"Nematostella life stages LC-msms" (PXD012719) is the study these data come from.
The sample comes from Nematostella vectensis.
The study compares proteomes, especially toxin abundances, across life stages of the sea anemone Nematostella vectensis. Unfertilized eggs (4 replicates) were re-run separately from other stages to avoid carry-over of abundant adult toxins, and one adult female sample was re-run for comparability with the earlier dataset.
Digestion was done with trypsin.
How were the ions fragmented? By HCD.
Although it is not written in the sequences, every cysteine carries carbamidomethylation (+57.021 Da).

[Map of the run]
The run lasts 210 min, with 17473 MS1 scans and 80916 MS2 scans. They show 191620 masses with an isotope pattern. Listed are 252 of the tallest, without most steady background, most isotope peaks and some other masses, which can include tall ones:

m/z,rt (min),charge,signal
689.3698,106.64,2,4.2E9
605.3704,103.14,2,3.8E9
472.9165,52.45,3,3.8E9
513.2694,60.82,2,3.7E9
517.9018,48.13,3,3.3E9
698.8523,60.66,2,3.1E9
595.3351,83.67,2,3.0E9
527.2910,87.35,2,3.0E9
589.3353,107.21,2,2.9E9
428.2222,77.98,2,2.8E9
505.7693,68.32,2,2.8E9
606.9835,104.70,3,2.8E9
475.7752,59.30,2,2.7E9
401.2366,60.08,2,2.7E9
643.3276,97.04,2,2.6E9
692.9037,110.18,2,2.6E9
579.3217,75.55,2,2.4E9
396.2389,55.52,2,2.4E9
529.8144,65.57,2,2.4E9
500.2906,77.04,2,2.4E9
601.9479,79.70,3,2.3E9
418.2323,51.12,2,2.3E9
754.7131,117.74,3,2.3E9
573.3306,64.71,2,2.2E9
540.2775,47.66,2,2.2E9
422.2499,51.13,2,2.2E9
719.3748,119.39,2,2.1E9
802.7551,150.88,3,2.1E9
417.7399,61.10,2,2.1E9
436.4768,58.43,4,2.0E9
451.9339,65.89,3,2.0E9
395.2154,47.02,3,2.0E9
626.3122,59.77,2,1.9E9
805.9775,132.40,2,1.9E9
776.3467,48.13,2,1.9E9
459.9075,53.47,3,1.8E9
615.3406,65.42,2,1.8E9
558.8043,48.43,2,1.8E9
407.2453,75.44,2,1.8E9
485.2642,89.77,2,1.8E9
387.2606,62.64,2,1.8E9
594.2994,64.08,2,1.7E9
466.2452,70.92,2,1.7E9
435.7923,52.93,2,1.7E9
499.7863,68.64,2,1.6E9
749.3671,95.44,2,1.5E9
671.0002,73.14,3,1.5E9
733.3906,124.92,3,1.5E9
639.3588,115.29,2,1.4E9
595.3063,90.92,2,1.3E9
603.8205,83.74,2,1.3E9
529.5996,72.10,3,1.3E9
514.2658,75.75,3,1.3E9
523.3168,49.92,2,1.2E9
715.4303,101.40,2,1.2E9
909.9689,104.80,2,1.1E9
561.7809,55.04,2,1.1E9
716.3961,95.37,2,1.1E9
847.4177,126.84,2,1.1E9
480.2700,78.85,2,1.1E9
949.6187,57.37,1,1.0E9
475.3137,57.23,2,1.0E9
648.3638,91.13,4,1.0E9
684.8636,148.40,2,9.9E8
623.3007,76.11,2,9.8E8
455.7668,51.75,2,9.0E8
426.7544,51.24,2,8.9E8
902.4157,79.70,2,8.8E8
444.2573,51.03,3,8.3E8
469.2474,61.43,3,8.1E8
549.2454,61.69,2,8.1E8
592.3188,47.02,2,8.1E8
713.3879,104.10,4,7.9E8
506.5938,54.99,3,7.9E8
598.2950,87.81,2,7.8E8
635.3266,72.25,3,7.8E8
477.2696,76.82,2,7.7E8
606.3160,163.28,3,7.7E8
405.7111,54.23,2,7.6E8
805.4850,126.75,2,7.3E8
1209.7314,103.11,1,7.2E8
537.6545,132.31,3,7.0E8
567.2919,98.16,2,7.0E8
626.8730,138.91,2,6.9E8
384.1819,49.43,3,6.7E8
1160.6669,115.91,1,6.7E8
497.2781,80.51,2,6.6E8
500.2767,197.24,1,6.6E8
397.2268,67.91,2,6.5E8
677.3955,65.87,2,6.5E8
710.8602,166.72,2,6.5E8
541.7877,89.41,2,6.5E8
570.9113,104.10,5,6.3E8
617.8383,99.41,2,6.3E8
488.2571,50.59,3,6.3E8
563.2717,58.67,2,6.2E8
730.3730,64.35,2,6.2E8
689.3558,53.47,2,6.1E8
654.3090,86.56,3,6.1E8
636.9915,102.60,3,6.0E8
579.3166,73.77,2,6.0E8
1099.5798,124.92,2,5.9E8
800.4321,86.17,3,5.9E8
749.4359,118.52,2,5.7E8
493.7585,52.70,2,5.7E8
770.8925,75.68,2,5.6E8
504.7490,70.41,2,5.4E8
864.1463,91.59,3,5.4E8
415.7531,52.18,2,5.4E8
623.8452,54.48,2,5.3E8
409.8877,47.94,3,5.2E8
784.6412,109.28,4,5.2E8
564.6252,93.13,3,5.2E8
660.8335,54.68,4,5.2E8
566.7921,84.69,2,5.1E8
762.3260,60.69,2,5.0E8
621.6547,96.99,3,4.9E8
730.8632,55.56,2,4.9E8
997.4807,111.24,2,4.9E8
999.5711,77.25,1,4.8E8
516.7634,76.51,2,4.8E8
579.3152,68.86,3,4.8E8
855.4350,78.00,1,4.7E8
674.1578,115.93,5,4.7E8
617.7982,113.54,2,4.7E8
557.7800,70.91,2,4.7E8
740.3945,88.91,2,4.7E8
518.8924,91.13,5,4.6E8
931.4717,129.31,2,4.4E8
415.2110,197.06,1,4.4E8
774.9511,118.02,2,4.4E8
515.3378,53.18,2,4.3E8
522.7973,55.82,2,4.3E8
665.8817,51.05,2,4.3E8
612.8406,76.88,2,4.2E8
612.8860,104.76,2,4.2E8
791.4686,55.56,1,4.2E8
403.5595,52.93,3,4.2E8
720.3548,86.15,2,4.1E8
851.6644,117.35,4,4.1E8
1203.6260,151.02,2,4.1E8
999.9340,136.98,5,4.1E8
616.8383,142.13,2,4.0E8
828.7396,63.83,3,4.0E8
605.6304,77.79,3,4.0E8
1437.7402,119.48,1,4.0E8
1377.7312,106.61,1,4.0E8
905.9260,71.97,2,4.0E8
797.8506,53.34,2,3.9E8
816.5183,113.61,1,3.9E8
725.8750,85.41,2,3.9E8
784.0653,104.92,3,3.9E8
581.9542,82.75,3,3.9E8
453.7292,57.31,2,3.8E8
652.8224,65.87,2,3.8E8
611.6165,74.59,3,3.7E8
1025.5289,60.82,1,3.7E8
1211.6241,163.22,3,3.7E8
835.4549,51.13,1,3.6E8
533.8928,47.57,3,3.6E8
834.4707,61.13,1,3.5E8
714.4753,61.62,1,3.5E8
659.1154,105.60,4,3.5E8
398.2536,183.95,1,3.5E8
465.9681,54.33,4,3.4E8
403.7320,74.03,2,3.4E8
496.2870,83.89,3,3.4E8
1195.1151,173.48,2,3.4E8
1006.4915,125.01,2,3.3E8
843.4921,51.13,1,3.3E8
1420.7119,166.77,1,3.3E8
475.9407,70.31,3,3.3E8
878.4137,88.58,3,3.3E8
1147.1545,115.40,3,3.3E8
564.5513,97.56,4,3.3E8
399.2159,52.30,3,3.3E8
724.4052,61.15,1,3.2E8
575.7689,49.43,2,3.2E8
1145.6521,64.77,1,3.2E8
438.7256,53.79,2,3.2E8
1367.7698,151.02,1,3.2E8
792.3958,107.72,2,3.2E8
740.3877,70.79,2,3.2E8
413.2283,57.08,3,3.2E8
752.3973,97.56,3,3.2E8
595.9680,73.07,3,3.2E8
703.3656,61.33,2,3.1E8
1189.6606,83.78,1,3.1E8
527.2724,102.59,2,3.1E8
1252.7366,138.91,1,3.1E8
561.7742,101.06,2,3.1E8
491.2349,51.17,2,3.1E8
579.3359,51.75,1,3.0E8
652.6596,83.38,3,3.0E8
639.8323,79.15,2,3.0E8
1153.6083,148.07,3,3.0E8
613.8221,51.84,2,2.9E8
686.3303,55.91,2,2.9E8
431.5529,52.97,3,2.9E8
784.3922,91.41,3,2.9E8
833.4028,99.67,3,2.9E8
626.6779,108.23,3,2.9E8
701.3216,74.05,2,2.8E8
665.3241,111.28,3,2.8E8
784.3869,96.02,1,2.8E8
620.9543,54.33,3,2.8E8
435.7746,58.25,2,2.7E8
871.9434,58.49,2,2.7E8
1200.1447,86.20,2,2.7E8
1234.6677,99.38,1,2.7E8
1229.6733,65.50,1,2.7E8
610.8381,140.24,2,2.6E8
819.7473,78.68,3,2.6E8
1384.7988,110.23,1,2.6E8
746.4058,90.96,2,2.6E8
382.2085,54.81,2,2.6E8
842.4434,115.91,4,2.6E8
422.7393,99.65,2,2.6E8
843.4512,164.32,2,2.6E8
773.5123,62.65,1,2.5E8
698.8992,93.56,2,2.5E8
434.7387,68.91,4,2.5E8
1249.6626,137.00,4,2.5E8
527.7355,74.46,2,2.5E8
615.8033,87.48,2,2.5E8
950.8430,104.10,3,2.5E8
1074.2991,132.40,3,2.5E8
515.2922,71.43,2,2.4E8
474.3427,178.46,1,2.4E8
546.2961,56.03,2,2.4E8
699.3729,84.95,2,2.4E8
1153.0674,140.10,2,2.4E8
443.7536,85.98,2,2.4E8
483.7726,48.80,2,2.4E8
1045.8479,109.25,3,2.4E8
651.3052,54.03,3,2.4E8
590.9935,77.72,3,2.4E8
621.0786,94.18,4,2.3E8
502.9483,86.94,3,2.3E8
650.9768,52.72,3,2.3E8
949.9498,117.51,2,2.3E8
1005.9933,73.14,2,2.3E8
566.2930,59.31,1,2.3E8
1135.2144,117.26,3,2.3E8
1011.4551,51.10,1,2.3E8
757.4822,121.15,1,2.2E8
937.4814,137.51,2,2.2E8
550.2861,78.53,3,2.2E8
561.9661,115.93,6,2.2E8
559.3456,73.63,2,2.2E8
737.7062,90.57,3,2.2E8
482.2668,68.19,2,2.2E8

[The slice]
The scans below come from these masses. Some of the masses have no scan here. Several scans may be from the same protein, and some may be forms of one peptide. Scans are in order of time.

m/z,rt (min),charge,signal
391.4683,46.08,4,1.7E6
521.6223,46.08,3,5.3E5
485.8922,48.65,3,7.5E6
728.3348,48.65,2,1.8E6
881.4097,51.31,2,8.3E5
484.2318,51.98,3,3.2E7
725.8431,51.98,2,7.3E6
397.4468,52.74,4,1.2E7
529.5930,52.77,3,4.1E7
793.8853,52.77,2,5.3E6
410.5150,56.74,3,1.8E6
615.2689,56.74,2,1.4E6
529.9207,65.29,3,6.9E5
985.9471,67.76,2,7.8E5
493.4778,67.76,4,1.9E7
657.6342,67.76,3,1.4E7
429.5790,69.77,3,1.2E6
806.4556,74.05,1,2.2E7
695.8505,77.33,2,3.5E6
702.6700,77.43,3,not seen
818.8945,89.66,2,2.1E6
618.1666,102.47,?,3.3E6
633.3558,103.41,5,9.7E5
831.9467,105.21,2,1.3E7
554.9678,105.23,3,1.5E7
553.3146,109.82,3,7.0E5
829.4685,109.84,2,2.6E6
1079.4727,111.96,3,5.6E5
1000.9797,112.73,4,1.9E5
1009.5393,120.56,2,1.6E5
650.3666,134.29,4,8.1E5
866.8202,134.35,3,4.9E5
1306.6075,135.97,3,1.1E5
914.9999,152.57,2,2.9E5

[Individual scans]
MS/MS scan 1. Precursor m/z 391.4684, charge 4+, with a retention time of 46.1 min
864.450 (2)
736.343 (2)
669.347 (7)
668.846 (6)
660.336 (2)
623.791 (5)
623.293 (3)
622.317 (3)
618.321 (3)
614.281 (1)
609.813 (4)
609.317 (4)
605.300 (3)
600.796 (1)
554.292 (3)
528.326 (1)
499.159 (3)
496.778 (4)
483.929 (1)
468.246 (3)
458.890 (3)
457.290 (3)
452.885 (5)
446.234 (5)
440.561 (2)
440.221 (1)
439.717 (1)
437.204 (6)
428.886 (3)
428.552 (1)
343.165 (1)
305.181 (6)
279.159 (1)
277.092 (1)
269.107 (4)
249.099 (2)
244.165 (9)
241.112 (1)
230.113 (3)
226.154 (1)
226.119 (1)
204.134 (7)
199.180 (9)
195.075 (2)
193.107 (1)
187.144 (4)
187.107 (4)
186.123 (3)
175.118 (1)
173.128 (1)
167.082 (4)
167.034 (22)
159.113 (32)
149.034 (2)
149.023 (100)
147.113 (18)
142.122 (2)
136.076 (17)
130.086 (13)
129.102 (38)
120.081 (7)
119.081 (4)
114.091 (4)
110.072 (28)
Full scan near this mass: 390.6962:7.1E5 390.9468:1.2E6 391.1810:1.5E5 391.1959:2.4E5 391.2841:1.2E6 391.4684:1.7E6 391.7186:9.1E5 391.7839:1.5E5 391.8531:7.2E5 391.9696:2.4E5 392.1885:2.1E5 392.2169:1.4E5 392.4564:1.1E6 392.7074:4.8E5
Best hit: LITQDKNKYNTPK
Match confidence: 99%
Alternatives: none in contention
Source protein: Large ribosomal subunit protein uL18 (NEMVEDRAFT_v1g236834, A7S1I9)
Matched peaks:
129.102	y1-H2O+
130.086	y1-NH3+
136.076	imm(Y)
147.113	y1+
199.180	a2+
226.154	y2-H2O+
244.165	y2+
446.234	y11+++
483.929	y12+++
496.778	y8++
554.292	y9++
605.300	y5-NH3+
609.317	y10-H2O++
609.813	y10-NH3++
618.321	y10++
622.317	y5+
660.336	y11-NH3++
668.846	y11++
669.347	y11++ isotope
864.450	y7+

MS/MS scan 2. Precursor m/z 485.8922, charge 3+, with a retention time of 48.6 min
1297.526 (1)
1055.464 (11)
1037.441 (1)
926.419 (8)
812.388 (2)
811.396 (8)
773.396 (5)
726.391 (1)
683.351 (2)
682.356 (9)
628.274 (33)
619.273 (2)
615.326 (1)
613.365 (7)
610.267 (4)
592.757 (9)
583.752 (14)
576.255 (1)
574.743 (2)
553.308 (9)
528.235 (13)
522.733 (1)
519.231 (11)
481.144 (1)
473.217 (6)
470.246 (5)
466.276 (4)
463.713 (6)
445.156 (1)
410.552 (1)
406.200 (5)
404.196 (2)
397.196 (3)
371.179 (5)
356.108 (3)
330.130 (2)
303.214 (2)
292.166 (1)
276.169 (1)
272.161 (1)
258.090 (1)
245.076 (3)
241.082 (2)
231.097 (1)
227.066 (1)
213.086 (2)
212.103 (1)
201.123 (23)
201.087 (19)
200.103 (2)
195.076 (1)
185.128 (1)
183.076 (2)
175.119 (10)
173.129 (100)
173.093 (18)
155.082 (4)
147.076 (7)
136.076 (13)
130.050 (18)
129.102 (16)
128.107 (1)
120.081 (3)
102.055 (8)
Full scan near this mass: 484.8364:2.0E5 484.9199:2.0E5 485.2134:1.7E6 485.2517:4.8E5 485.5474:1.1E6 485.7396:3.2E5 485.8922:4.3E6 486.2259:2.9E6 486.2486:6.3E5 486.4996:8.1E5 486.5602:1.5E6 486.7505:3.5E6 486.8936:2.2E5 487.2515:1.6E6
Best hit: SLAEEDEESYKR
Match confidence: 99%
Alternatives: none in contention
Source protein: a variant or close relative of Large ribosomal subunit protein uL18 (NEMVEDRAFT_v1g236834, A7S1I9)
Matched peaks:
102.055	imm(E)
136.076	imm(Y)
173.093	internal AE-CO
173.129	a2+
175.119	y1+
183.076	internal AE-H2O
185.128	internal LA
201.087	internal AE
201.123	b2+
227.066	internal ED-H2O
245.076	internal ED
272.161	b3+
292.166	internal YK
303.214	y2+
330.130	internal AEE
397.196	y6-H2O++
406.200	y6++
445.156	internal AEED
463.713	y7++
466.276	y3+
519.231	y8-H2O++
528.235	y8++
553.308	y4+
583.752	y9-H2O++
592.757	y9++
619.273	y10-H2O++
628.274	y10++
682.356	y5+
811.396	y6+
926.419	y7+
1055.464	y8+

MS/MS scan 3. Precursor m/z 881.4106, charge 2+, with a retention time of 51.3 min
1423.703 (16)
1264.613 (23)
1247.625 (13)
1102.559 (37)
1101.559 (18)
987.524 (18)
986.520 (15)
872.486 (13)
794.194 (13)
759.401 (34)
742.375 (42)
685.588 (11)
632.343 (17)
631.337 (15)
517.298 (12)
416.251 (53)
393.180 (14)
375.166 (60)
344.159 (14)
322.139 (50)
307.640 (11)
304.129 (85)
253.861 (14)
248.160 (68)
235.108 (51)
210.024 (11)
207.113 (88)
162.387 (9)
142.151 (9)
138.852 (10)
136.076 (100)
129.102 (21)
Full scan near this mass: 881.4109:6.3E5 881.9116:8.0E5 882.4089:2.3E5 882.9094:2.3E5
Best hit: unknown

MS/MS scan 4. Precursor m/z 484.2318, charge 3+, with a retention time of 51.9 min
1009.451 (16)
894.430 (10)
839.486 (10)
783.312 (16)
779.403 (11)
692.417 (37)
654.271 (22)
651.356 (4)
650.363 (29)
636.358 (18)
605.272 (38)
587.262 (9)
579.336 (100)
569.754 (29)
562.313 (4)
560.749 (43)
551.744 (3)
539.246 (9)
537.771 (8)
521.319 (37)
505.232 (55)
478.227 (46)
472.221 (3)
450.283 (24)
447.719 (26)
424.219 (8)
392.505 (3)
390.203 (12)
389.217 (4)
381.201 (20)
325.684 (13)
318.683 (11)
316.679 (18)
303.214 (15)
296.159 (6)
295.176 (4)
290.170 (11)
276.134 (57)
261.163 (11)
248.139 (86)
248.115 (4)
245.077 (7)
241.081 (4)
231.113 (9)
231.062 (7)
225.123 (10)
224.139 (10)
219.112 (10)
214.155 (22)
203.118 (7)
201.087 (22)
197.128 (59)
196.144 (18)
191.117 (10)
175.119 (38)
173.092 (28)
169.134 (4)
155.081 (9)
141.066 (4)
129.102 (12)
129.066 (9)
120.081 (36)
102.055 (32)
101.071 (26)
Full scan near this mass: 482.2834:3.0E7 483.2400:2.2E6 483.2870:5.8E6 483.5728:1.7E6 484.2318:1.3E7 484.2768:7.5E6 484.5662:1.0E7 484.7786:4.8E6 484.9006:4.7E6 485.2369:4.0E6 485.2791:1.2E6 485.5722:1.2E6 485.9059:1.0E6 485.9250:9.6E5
Best hit: QLAEDDEEAFKR
Match confidence: 99%
Alternatives: none in contention
Source protein: Large ribosomal subunit protein uL18 (NEMVEDRAFT_v1g236834, A7S1I9)
Matched peaks:
101.071	a1+
102.055	imm(E)
120.081	imm(F)
173.092	internal AE-CO
175.119	y1+
191.117	internal AF-CO
201.087	internal AE
214.155	a2+
219.112	internal AF
224.139	b2-H2O+
225.123	b2-NH3+
231.062	internal DD
245.077	internal ED
261.163	y4++
295.176	b3-H2O+
296.159	b3-NH3+
303.214	y2+
316.679	y5-H2O++
325.684	y5++
381.201	y6-H2O++
390.203	y6++
424.219	b4-H2O+
447.719	y7++
450.283	y3+
478.227	p-H2O+++
505.232	y8++
521.319	y4+
539.246	b5-H2O+
560.749	y9-H2O++
569.754	y9++
605.272	y10++
650.363	y5+
654.271	b6-H2O+
779.403	y6+
783.312	b7-H2O+
894.430	y7+
1009.451	y8+

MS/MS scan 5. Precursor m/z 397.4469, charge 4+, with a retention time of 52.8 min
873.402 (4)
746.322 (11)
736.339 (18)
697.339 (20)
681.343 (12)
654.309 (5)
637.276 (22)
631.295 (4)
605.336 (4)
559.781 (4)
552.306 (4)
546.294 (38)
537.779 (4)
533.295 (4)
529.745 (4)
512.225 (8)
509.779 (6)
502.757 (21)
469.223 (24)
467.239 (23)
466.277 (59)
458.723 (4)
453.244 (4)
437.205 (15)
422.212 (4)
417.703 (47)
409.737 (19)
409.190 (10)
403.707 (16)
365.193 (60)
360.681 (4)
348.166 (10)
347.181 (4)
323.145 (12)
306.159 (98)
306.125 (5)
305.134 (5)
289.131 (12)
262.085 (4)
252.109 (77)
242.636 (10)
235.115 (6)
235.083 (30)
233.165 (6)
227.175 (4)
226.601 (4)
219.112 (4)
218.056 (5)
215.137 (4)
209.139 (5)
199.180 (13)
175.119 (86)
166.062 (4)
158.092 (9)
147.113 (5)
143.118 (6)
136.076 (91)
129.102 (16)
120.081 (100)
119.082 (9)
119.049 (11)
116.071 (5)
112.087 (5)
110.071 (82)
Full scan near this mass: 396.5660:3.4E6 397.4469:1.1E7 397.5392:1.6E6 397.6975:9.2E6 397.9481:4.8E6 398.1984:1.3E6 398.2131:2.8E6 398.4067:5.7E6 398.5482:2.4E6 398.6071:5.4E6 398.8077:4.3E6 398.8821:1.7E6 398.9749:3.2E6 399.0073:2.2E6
Best hit: NHIFGQHVANYMR
Match confidence: 99%
Alternatives: none in contention
Source protein: Large ribosomal subunit protein uL18 (NEMVEDRAFT_v1g236834, A7S1I9)
Matched peaks:
110.071	imm(H)
112.087	imm(R-NH3)
120.081	imm(F)
136.076	imm(Y)
158.092	y1-NH3+
175.119	y1+
226.601	y3-NH3++
235.083	b2-NH3+
235.115	y3++
252.109	b2+
289.131	y2-NH3+
306.159	y2+
323.145	internal GQH
347.181	b3-H2O+
348.166	b3-NH3+
365.193	b3+
409.190	b7-NH3++
417.703	b7++
422.212	internal GQHV
437.205	y7-NH3++
458.723	b8-NH3++
467.239	b8++
469.223	y3+
502.757	b9++
529.745	y9-NH3++
559.781	b10++
637.276	y5-NH3+
654.309	y5+
697.339	b6+
736.339	y6-NH3+
873.402	y7-NH3+

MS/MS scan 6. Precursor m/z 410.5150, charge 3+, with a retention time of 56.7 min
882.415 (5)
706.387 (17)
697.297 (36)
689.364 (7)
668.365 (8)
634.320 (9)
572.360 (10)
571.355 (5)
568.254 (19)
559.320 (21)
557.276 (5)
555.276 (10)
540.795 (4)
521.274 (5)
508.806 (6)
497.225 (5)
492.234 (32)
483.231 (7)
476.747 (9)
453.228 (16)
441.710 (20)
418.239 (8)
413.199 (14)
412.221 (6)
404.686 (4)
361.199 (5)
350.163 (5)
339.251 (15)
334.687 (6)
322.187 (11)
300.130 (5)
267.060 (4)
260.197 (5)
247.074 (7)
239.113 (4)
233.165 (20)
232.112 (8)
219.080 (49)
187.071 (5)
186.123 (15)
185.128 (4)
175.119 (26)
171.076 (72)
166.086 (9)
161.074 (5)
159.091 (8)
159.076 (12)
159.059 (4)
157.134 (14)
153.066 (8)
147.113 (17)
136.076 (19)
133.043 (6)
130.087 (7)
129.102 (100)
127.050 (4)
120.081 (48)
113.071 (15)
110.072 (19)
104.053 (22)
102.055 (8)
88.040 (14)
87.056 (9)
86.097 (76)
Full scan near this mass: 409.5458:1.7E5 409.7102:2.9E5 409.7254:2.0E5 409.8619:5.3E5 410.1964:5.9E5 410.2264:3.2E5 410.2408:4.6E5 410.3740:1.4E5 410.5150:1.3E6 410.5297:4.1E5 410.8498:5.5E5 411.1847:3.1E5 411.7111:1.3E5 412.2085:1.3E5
Best hit: DMTGKEDMFR
Match confidence: 99%
Alternatives: none in contention
Source protein: Coatomer subunit gamma (NEMVEDRAFT_v1g186367, A7S6Q5)
Matched peaks:
88.040	a1+
102.055	imm(E)
104.053	imm(M)
120.081	imm(F)
175.119	y1+
219.080	a2+
247.074	b2+
322.187	y2+
404.686	y6-NH3++
413.199	y6++
441.710	y7++
453.228	y3+
483.231	y8-H2O++
492.234	y8++
568.254	y4+
697.297	y5+
882.415	y7+

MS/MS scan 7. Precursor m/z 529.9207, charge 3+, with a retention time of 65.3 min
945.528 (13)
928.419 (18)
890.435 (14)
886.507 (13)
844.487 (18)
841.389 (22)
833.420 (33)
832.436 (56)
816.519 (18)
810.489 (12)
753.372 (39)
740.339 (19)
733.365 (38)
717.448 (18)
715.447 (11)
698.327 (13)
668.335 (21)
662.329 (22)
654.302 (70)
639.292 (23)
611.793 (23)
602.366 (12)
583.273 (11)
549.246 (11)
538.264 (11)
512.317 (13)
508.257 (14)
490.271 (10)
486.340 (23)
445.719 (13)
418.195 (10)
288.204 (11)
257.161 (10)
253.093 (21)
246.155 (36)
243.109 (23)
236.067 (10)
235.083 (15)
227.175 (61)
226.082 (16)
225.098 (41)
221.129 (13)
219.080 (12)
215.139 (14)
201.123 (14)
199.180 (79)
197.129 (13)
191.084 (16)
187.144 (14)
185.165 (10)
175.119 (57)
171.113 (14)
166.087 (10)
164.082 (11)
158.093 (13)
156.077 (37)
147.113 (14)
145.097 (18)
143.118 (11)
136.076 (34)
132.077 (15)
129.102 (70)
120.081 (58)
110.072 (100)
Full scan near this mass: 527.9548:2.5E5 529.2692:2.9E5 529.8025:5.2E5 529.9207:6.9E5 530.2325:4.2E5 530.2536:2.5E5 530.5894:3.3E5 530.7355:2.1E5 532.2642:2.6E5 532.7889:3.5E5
Against scan 5, this peptide measures about 0.98 Da heavier. Recurring here: scan 5's y1+ and y5+. Shifted by that mass, divided by the ion's charge: scan 5's b2+ to 253.093, b6+ to 698.327, b7++ to 418.195.
Best hit: N[Deamidated]HIFGQHVANYMR
Match confidence: 98%
Alternatives: none in contention
Source protein: Large ribosomal subunit protein uL18 (NEMVEDRAFT_v1g236834, A7S1I9)
Matched peaks:
110.072	imm(H)
120.081	imm(F)
136.076	imm(Y)
158.093	y1-NH3+
175.119	y1+
225.098	a2+
235.083	b2-H2O+
236.067	b2-NH3+
253.093	b2+
418.195	b7++
445.719	y7++
538.264	y9++
611.793	y10++
654.302	y5+
668.335	y11++
698.327	b6+
753.372	y6+
890.435	y7+

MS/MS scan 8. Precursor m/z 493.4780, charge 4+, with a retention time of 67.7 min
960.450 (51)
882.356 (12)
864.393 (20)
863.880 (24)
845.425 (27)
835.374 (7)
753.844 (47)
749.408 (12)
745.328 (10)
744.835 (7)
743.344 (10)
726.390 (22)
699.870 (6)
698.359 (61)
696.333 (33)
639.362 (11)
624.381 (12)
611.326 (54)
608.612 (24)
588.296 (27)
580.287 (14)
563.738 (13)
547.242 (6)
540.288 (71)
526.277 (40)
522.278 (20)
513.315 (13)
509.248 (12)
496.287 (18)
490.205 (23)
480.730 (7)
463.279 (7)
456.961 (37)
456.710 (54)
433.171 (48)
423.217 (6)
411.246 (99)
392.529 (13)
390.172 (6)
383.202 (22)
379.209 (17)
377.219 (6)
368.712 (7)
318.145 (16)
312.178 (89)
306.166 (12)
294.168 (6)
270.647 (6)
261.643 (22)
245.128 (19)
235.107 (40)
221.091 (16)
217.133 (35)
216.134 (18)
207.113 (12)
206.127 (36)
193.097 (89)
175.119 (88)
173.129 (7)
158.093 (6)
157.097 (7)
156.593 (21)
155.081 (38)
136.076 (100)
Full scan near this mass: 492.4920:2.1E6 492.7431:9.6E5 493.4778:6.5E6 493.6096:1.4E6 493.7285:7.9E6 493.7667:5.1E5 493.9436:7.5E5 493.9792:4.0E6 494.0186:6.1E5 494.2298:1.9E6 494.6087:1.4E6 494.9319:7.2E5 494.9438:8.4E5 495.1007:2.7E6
Best hit: FPGYDSESKDFSAEVHR
Match confidence: 99%
Alternatives: none in contention
Source protein: Large ribosomal subunit protein uL18 (NEMVEDRAFT_v1g236834, A7S1I9)
Matched peaks:
136.076	imm(Y)
155.081	internal PG
156.593	y2++
158.093	y1-NH3+
175.119	y1+
193.097	internal GY-CO
206.127	y3++
207.113	internal FS-CO
216.134	internal SK
217.133	a2+
221.091	internal GY
235.107	internal FS
245.128	b2+
261.643	y4-H2O++
270.647	y4++
294.168	y2-H2O+
306.166	y5++
312.178	y2+
318.145	internal PGY
392.529	y10+++
411.246	y3+
423.217	y7++
433.171	internal PGYD
456.710	y16++++
456.961	y16++++ isotope
480.730	y8++
522.278	y4-H2O+
540.288	y4+
563.738	b10++
588.296	y10++
608.612	y16+++
611.326	y5+
696.333	y12++
698.359	y6+
744.835	y13-H2O++
745.328	y13-NH3++
753.844	y13++
835.374	y14++
845.425	y7+
863.880	y15++
960.450	y8+

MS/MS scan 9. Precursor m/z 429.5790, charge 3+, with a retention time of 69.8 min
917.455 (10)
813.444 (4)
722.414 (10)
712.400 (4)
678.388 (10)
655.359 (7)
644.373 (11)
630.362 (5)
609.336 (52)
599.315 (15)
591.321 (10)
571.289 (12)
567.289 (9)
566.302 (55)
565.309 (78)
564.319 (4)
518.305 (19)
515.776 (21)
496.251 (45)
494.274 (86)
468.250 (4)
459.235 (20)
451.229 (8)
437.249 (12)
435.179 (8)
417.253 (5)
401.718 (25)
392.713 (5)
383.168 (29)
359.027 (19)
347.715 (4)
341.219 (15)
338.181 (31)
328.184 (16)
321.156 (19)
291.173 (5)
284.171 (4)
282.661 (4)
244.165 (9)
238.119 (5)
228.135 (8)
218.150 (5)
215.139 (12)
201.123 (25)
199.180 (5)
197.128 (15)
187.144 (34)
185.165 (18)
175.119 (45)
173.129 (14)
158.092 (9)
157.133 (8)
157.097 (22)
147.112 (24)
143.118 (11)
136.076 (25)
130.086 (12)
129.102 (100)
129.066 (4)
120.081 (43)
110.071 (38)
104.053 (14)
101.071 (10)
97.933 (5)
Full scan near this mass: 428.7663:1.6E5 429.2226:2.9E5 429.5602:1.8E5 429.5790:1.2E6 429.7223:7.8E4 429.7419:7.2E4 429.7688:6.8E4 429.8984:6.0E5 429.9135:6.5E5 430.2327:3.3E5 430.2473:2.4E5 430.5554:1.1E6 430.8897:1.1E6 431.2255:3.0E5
Best hit: SSHALLLAGVYR
Match confidence: 99%
Alternatives: none in contention
Source protein: Coatomer subunit gamma (NEMVEDRAFT_v1g186367, A7S6Q5)
Matched peaks:
101.071	internal AG-CO
110.071	imm(H)
129.066	internal AG
129.102	internal GV-CO
136.076	imm(Y)
157.097	internal GV
158.092	y1-NH3+
175.119	y1+
228.135	internal AGV
321.156	y2-NH3+
338.181	y2+
341.219	internal LAGV
383.168	b4+
437.249	y3+
494.274	y4+
496.251	b5+
565.309	y5+
591.321	b6-H2O+
609.336	b6+
678.388	y6+
722.414	b7+

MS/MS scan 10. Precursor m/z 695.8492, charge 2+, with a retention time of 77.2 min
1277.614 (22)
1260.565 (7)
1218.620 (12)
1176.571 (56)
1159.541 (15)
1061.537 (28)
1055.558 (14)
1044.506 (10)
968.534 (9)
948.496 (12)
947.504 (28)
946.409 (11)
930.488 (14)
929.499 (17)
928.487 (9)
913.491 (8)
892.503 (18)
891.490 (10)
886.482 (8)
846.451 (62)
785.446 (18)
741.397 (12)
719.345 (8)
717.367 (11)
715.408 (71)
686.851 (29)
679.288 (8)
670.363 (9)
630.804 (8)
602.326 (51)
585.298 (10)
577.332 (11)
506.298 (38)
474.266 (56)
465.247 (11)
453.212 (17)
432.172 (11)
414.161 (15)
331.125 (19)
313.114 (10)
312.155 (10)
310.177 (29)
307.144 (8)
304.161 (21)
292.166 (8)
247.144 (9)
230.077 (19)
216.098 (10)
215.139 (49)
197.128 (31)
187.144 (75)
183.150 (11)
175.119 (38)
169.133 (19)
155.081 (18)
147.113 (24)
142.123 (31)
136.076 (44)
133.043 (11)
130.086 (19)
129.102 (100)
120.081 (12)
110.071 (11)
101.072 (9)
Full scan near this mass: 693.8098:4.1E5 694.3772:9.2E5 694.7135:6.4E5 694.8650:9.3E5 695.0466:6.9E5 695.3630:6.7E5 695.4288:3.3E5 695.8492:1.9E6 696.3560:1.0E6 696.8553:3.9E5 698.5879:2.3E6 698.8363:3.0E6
Best hit: ITDNTMLQGIER
Match confidence: 90%
Alternatives: none in contention
Source protein: Coatomer subunit gamma (NEMVEDRAFT_v1g186367, A7S6Q5)
Matched peaks:
101.072	imm(Q)
175.119	y1+
187.144	a2+
197.128	b2-H2O+
215.139	b2+
216.098	internal NT
230.077	internal DN
304.161	y2+
312.155	b3-H2O+
313.114	internal TDN-H2O
331.125	internal TDN
432.172	internal TDNT
465.247	y8-H2O++
474.266	y4+
585.298	y5-NH3+
602.326	y5+
630.804	y11-NH3++
686.851	p-H2O++
715.408	y6+
846.451	y7+
947.504	y8+
1044.506	y9-NH3+
1061.537	y9+
1159.541	y10-NH3+
1176.571	y10+
1277.614	y11+

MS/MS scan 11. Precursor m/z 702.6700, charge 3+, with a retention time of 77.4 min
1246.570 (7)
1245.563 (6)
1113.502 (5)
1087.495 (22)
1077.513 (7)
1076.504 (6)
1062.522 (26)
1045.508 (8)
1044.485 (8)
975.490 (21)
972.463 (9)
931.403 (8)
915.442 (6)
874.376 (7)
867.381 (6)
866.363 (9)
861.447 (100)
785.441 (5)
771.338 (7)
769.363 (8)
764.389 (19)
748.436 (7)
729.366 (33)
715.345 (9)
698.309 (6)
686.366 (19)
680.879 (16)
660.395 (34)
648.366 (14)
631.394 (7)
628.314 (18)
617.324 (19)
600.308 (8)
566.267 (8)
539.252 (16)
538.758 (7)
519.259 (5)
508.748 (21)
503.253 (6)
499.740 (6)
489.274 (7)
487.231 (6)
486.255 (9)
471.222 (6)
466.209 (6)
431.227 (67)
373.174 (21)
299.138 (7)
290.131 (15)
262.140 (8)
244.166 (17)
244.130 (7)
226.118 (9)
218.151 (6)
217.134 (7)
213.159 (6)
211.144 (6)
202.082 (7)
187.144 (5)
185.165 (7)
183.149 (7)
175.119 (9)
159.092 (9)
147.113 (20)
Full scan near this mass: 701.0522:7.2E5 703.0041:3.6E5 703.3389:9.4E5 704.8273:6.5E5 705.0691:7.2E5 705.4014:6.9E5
Best hit: DKKDEEEGLSNPFQNLDK
Match confidence: 99%
Alternatives: none in contention
Source protein: Coatomer subunit gamma (NEMVEDRAFT_v1g186367, A7S6Q5)
Matched peaks:
147.113	y1+
202.082	internal SN
226.118	b2-H2O+
244.130	b2+
262.140	y2+
373.174	b6++
431.227	y7++
466.209	b8++
471.222	internal QNLD
487.231	internal NPFQ
489.274	y4+
566.267	b10++
600.308	y5-NH3+
617.324	y5+
715.345	internal PFQNLD
764.389	y6+
861.447	y7+
874.376	b7+
931.403	b8+
975.490	y8+
1044.485	b9+
1045.508	y9-NH3+
1062.522	y9+
1113.502	b10-H2O+
1245.563	b11+
1246.570	b11+ isotope

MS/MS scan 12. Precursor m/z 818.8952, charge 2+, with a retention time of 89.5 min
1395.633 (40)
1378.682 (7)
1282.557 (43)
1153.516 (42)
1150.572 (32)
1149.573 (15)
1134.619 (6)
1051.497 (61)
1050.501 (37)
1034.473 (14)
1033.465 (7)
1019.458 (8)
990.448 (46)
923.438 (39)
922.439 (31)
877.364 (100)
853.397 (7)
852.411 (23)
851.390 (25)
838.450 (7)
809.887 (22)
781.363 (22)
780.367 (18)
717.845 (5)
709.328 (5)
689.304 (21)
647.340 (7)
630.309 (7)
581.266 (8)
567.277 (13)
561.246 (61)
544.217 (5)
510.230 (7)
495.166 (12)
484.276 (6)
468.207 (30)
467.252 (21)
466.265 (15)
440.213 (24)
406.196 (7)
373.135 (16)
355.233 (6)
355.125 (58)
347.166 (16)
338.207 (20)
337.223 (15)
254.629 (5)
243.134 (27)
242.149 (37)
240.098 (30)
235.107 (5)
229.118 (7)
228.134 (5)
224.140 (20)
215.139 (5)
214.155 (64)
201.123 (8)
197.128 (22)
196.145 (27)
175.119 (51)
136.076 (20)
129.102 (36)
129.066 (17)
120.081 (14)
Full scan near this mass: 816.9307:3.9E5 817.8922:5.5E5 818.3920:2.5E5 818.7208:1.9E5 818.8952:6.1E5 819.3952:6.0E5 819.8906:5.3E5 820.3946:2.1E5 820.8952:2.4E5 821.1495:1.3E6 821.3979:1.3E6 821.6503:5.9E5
Best hit: QIIEYLGMQPCER
Match confidence: 99%
Alternatives: none in contention
Source protein: Coatomer subunit gamma (NEMVEDRAFT_v1g186367, A7S6Q5)
Matched peaks:
136.076	imm(Y)
175.119	y1+
214.155	a2+
215.139	internal IE-CO
224.140	b2-H2O+
242.149	b2+
243.134	internal IE
337.223	b3-H2O+
338.207	b3-NH3+
355.233	b3+
406.196	internal IEY
466.265	b4-H2O+
467.252	b4-NH3+
484.276	b4+
544.217	y4-NH3+
561.246	y4+
630.309	b5-NH3+
647.340	b5+
689.304	y5+
809.887	p-H2O++
877.364	y7+
990.448	y8+
1153.516	y9+
1282.557	y10+
1395.633	y11+

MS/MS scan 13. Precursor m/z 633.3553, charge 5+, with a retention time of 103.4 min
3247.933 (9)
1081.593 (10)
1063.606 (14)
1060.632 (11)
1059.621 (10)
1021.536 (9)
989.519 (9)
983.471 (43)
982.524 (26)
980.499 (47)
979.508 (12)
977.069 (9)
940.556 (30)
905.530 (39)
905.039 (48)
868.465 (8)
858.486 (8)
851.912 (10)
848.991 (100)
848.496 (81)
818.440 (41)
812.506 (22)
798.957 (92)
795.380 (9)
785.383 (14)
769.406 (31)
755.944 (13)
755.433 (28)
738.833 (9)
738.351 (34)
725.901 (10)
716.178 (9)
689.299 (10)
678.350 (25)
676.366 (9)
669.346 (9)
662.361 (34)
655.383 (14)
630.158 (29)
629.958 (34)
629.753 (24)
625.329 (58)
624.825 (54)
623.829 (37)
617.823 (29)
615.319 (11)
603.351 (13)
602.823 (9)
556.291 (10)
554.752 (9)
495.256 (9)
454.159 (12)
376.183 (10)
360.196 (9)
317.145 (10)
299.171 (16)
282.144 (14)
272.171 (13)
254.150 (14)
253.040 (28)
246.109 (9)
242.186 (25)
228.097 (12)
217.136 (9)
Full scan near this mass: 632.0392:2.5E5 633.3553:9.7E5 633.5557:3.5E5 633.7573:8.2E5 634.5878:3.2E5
Best hit: QAVVDKNPSVSSAALVSSLHLLKPNFDVVK
Match confidence: 90%
Alternatives: none in contention
Source protein: Coatomer subunit gamma (NEMVEDRAFT_v1g186367, A7S6Q5)
Matched peaks:
228.097	internal SSA-H2O
246.109	internal SSA
282.144	b3-NH3+
299.171	b3+
317.145	internal SSAA
495.256	b5-H2O+
629.753	p-H2O^5
629.958	p-NH3^5
630.158	p-NH3^5 isotope
655.383	y11++
669.346	b14-NH3++
755.433	y13++
798.957	y14++
818.440	y7+
848.496	y15++
848.991	y15++ isotope
905.039	y16++
940.556	y17++
1021.536	b10-NH3+
1059.621	y9+
1060.632	y9+ isotope

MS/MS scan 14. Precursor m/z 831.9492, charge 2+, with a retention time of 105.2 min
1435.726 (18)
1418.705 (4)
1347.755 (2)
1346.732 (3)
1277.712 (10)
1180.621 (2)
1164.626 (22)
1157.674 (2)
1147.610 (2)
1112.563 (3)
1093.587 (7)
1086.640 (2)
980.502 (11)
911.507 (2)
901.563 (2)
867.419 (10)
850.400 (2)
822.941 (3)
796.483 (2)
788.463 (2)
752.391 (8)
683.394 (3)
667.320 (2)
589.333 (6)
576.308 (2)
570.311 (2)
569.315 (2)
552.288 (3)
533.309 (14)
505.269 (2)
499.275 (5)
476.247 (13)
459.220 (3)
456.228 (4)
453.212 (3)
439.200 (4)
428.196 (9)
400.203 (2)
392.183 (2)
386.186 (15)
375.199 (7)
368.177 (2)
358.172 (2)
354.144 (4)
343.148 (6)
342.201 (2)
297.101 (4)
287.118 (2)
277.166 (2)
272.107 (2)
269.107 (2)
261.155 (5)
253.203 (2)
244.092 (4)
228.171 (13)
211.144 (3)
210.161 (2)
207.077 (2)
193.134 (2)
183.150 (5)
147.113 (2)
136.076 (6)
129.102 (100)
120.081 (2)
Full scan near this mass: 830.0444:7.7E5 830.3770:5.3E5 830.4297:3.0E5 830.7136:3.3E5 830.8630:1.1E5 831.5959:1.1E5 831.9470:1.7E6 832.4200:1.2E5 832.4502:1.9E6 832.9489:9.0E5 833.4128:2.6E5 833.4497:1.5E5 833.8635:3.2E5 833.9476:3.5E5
Best hit: QDVYAGQLAAIPAFAK
Match confidence: 90%
Alternatives: none in contention
Source protein: Coatomer subunit gamma (NEMVEDRAFT_v1g186367, A7S6Q5)
Matched peaks:
120.081	imm(F)
129.102	y1-H2O+
136.076	imm(Y)
147.113	y1+
244.092	b2+
533.309	y5+
788.463	y8+
822.941	p-H2O++
901.563	y9+
1086.640	y11+
1112.563	b11-H2O+
1157.674	y12+

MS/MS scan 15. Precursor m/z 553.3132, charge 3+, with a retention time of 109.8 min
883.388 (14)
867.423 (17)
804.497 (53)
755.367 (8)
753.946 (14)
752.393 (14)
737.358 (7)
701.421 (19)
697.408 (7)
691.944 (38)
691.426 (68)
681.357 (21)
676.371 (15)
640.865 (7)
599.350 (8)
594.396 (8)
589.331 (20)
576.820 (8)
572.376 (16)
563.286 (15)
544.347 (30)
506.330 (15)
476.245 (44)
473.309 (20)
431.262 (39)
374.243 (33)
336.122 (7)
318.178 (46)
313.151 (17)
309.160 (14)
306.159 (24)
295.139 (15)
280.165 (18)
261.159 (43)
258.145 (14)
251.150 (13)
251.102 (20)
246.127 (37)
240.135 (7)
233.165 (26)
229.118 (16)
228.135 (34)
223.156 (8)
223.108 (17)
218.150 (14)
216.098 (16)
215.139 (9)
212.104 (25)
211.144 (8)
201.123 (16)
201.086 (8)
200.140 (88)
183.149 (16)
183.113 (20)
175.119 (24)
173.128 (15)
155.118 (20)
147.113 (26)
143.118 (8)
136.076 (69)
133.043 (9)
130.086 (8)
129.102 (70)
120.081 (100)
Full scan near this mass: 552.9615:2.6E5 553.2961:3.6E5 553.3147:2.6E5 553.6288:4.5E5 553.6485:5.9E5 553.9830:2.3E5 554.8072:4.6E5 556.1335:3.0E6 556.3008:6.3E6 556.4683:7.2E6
Best hit: NLTNPNTVIFLIGNK
Match confidence: 99%
Alternatives: none in contention
Source protein: Ras-related protein Rab-14 (NEMVEDRAFT_v1g164354, A7RZ04)
Matched peaks:
120.081	imm(F)
129.102	y1-H2O+
130.086	y1-NH3+
147.113	y1+
200.140	a2+
228.135	b2+
261.159	y2+
295.139	internal TNP-H2O
313.151	internal TNP
318.178	y3+
374.243	internal IFL
431.262	y4+
544.347	y5+
599.350	y11-H2O++
737.358	b7-H2O+
755.367	b7+
804.497	y7+

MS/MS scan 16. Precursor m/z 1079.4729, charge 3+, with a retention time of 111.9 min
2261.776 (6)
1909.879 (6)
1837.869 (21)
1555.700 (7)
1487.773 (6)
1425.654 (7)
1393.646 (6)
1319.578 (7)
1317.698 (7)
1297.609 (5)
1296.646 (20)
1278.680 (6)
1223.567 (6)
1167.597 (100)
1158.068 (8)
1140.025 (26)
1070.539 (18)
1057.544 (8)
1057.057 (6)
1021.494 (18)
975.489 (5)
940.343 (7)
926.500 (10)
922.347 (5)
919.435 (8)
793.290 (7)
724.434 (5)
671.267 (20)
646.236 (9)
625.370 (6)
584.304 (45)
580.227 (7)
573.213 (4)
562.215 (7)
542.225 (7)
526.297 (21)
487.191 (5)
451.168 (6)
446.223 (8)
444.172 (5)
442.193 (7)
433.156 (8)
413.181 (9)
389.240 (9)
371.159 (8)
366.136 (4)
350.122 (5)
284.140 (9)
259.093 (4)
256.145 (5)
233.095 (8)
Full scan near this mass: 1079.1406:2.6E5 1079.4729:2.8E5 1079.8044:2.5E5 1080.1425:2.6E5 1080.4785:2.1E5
Best hit: SMMTFMNNPTGDAPWEEEPGSSDVVHLEK as its M+1 isotope
Match confidence: 90%
Alternatives: none in contention
Source protein: Thioredoxin domain-containing protein (NEMVEDRAFT_v1g104241, A7S4E6)
Matched peaks:
233.095	internal MT
256.145	internal PW-CO
259.093	internal EE
284.140	internal PW
350.122	b3+
371.159	internal PTGD
389.240	y3+
413.181	internal PWE
433.156	b4-H2O+
442.193	internal PTGDA
444.172	internal PGSSD
451.168	b4+
526.297	y4+
542.225	internal PWEE
580.227	b5-H2O+
584.304	y11++
625.370	y5+
671.267	internal PWEEE
724.434	y6+
919.435	y16++
926.500	y8+
940.343	b8-NH3+
1070.539	y10+
1140.025	y21++
1167.597	y11+
1296.646	y12+
1319.578	y24++
1837.869	y16+

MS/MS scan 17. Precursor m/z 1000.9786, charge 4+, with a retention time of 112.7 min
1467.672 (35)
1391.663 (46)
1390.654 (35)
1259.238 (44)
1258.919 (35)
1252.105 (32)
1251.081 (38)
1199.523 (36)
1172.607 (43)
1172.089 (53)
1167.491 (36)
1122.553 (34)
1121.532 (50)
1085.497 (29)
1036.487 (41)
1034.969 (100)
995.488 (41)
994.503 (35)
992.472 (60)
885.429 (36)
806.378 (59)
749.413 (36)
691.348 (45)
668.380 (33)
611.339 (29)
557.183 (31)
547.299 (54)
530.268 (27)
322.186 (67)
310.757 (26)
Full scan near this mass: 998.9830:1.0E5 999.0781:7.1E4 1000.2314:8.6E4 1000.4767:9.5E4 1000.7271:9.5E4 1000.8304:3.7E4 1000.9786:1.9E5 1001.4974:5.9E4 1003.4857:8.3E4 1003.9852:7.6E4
Best hit: RLLTMLNLHEIYTGTDDVNGDEYNVESVDGSPGAFR as its M+3 isotope
Match confidence: 70%
Alternatives: RLLTMLNLHEIYTGTDDVN[Deamidated]GDEYNVESVDGSPGAFR as its M+2 isotope [15%]; RLLTMLNLHEIYTGTDDVNGDEYN[Deamidated]VESVDGSPGAFR as its M+2 isotope [5%]
Source protein: a variant or close relative of Large ribosomal subunit protein uL18 (NEMVEDRAFT_v1g236834, A7S1I9)
Matched peaks (top candidate):
322.186	y2+
530.268	y5-NH3+
547.299	y5+
611.339	b10++
691.348	y7+
749.413	b12++
806.378	y8+
992.472	y10+
1121.532	y11+
1251.081	b22++

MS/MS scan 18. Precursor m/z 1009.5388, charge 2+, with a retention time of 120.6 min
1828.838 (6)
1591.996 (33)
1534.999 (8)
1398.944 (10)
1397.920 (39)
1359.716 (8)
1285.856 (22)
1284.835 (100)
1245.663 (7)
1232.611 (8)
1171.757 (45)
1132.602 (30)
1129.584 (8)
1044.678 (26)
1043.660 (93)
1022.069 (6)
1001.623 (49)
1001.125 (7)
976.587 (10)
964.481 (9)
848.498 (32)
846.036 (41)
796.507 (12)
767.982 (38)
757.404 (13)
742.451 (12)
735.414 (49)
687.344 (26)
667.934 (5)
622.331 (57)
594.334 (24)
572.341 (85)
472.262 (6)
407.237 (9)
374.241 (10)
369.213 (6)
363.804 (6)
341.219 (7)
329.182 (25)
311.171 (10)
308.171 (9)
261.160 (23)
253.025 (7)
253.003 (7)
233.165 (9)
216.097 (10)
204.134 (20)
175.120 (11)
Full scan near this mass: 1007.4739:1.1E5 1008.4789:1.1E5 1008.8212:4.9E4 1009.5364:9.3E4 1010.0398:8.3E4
Best hit: LFLNGNNINFEGLPTGIGK
Match confidence: 90%
Alternatives: none in contention
Source protein: Gelsolin-like domain-containing protein (NEMVEDRAFT_v1g192951, A7SS67)
Matched peaks:
204.134	y2+
233.165	a2+
261.160	b2+
374.241	b3+
572.341	y6+
742.451	y8+
1129.584	b10-H2O+
1132.602	y11+
1245.663	y12+
1359.716	y13+

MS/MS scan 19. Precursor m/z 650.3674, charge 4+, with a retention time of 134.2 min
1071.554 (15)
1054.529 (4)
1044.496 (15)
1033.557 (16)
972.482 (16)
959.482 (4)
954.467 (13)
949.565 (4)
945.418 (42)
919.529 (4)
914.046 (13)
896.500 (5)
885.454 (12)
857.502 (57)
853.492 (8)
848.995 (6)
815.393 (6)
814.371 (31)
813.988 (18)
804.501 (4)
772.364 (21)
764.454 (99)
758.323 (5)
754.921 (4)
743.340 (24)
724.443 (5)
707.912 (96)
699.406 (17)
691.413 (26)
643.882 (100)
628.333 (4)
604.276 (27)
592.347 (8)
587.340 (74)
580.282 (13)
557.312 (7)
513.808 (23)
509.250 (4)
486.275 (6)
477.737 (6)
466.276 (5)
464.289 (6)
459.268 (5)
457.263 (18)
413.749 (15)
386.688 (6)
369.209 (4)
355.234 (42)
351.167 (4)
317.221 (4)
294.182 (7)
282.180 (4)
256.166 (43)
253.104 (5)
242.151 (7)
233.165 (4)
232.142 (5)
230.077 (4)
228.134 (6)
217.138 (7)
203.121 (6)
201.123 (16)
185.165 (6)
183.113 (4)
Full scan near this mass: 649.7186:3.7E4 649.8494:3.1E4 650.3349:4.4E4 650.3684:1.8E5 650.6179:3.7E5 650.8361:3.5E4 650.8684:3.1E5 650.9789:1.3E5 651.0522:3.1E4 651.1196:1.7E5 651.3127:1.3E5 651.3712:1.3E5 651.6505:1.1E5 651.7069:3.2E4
Best hit: SKDLCPAISVLQLFLSSPRPTLR
Match confidence: 99%
Alternatives: none in contention
Source protein: Coatomer subunit gamma (NEMVEDRAFT_v1g186367, A7S6Q5)
Matched peaks:
183.113	internal IS-H2O
201.123	internal IS
242.151	internal LQ
282.180	internal PAI
351.167	b6++
355.234	internal LQL
386.688	b7++
413.749	y7++
457.263	y8++
477.737	b9-H2O++
513.808	y9++
587.340	y10++
604.276	b5+
643.882	y11++
707.912	y12++
764.454	y13++
772.364	b7+
813.988	y14++
848.995	y15-NH3++
857.502	y15++
885.454	b8+
896.500	y8-NH3+
914.046	y16++
949.565	y17++
954.467	b9-H2O+
972.482	b9+
1054.529	b10-NH3+
1071.554	b10+

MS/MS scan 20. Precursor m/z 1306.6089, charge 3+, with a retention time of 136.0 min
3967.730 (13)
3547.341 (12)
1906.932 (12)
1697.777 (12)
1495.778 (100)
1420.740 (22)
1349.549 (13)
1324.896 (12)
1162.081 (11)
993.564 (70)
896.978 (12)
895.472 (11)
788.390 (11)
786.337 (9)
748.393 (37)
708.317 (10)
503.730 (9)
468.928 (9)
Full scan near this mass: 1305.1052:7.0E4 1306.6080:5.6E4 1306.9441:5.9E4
Best hit: VEMDPSDGEFEVVCQIECPSLPYNQPGTTYTLIK as its M+1 isotope
Match confidence: 60%
Alternatives: none in contention
Source protein: Coatomer subunit gamma (NEMVEDRAFT_v1g186367, A7S6Q5), if the peptide is right
Matched peaks:
748.393	y13++
896.978	y16++
993.564	y9+
1162.081	y20++
1495.778	y13+

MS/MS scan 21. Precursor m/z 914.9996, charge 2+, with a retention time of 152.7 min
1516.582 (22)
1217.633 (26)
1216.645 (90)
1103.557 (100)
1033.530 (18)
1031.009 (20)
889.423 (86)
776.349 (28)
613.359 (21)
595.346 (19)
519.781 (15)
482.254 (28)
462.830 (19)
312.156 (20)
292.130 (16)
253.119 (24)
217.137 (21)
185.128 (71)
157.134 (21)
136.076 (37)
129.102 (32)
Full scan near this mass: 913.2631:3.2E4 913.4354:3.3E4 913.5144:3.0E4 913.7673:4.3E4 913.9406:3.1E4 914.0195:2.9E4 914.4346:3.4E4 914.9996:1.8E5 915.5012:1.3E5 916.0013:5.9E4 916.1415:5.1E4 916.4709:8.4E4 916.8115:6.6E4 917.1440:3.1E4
Best hit: AIVDTIITIIEENGEAK
Match confidence: 90%
Alternatives: none in contention
Source protein: Coatomer subunit gamma (NEMVEDRAFT_v1g186367, A7S6Q5)
Matched peaks:
129.102	y1-H2O+
157.134	a2+
185.128	b2+
482.254	b5-H2O+
595.346	b6-H2O+
613.359	b6+
776.349	y7+
889.423	y8+
1103.557	y10+
1216.645	y11+

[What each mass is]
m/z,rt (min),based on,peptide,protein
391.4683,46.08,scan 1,LITQDKNKYNTPK,Large ribosomal subunit protein uL18 (A7S1I9)
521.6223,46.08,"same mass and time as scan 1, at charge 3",LITQDKNKYNTPK,Large ribosomal subunit protein uL18 (A7S1I9)
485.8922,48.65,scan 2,SLAEEDEESYKR,a variant or close relative of Large ribosomal subunit protein uL18 (A7S1I9)
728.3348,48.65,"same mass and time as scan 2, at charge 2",SLAEEDEESYKR,a variant or close relative of Large ribosomal subunit protein uL18 (A7S1I9)
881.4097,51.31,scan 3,unknown,-
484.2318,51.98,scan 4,QLAEDDEEAFKR,Large ribosomal subunit protein uL18 (A7S1I9)
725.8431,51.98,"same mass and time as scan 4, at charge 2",QLAEDDEEAFKR,Large ribosomal subunit protein uL18 (A7S1I9)
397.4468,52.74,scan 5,NHIFGQHVANYMR,Large ribosomal subunit protein uL18 (A7S1I9)
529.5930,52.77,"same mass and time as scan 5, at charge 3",NHIFGQHVANYMR,Large ribosomal subunit protein uL18 (A7S1I9)
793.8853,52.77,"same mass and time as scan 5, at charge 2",NHIFGQHVANYMR,Large ribosomal subunit protein uL18 (A7S1I9)
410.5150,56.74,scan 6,DMTGKEDMFR,Coatomer subunit gamma (A7S6Q5)
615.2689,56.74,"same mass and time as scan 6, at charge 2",DMTGKEDMFR,Coatomer subunit gamma (A7S6Q5)
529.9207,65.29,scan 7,N[Deamidated]HIFGQHVANYMR,Large ribosomal subunit protein uL18 (A7S1I9)
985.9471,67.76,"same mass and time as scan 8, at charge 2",FPGYDSESKDFSAEVHR,Large ribosomal subunit protein uL18 (A7S1I9)
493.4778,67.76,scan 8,FPGYDSESKDFSAEVHR,Large ribosomal subunit protein uL18 (A7S1I9)
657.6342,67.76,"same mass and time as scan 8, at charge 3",FPGYDSESKDFSAEVHR,Large ribosomal subunit protein uL18 (A7S1I9)
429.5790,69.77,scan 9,SSHALLLAGVYR,Coatomer subunit gamma (A7S6Q5)
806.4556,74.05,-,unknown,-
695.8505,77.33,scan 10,ITDNTMLQGIER,Coatomer subunit gamma (A7S6Q5)
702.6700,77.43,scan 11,DKKDEEEGLSNPFQNLDK,Coatomer subunit gamma (A7S6Q5)
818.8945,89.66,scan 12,QIIEYLGMQPCER,Coatomer subunit gamma (A7S6Q5)
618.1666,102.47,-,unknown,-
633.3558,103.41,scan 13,QAVVDKNPSVSSAALVSSLHLLKPNFDVVK,Coatomer subunit gamma (A7S6Q5)
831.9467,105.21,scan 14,QDVYAGQLAAIPAFAK,Coatomer subunit gamma (A7S6Q5)
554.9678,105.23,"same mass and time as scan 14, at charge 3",QDVYAGQLAAIPAFAK,Coatomer subunit gamma (A7S6Q5)
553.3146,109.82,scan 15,NLTNPNTVIFLIGNK,Ras-related protein Rab-14 (A7RZ04)
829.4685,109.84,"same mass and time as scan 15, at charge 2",NLTNPNTVIFLIGNK,Ras-related protein Rab-14 (A7RZ04)
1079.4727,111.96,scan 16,SMMTFMNNPTGDAPWEEEPGSSDVVHLEK as its M+1 isotope,Thioredoxin domain-containing protein (A7S4E6)
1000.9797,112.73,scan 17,RLLTMLNLHEIYTGTDDVNGDEYNVESVDGSPGAFR as its M+3 isotope (uncertain),a variant or close relative of Large ribosomal subunit protein uL18 (A7S1I9)
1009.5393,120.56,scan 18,LFLNGNNINFEGLPTGIGK,Gelsolin-like domain-containing protein (A7SS67)
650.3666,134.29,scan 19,SKDLCPAISVLQLFLSSPRPTLR,Coatomer subunit gamma (A7S6Q5)
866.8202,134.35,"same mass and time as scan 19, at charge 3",SKDLCPAISVLQLFLSSPRPTLR,Coatomer subunit gamma (A7S6Q5)
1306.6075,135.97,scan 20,VEMDPSDGEFEVVCQIECPSLPYNQPGTTYTLIK as its M+1 isotope (uncertain),"Coatomer subunit gamma (A7S6Q5), if the peptide is right"
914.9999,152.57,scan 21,AIVDTIITIIEENGEAK,Coatomer subunit gamma (A7S6Q5)

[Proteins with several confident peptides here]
- Scans 1, 2, 4, 5, 7, 8 and 17: 6 peptides of Large ribosomal subunit protein uL18 (NEMVEDRAFT_v1g236834, A7S1I9) or of its close relatives.
- Scans 6, 9, 10, 11, 12, 13, 14, 19 and 21: 9 peptides of Coatomer subunit gamma (NEMVEDRAFT_v1g186367, A7S6Q5). These scans cover residues 7-24, 112-121, 131-142, 146-175, 282-304, 416-432, 617-632, 810-822 and 831-842 of its 881 residues. Scan 20 may belong here too.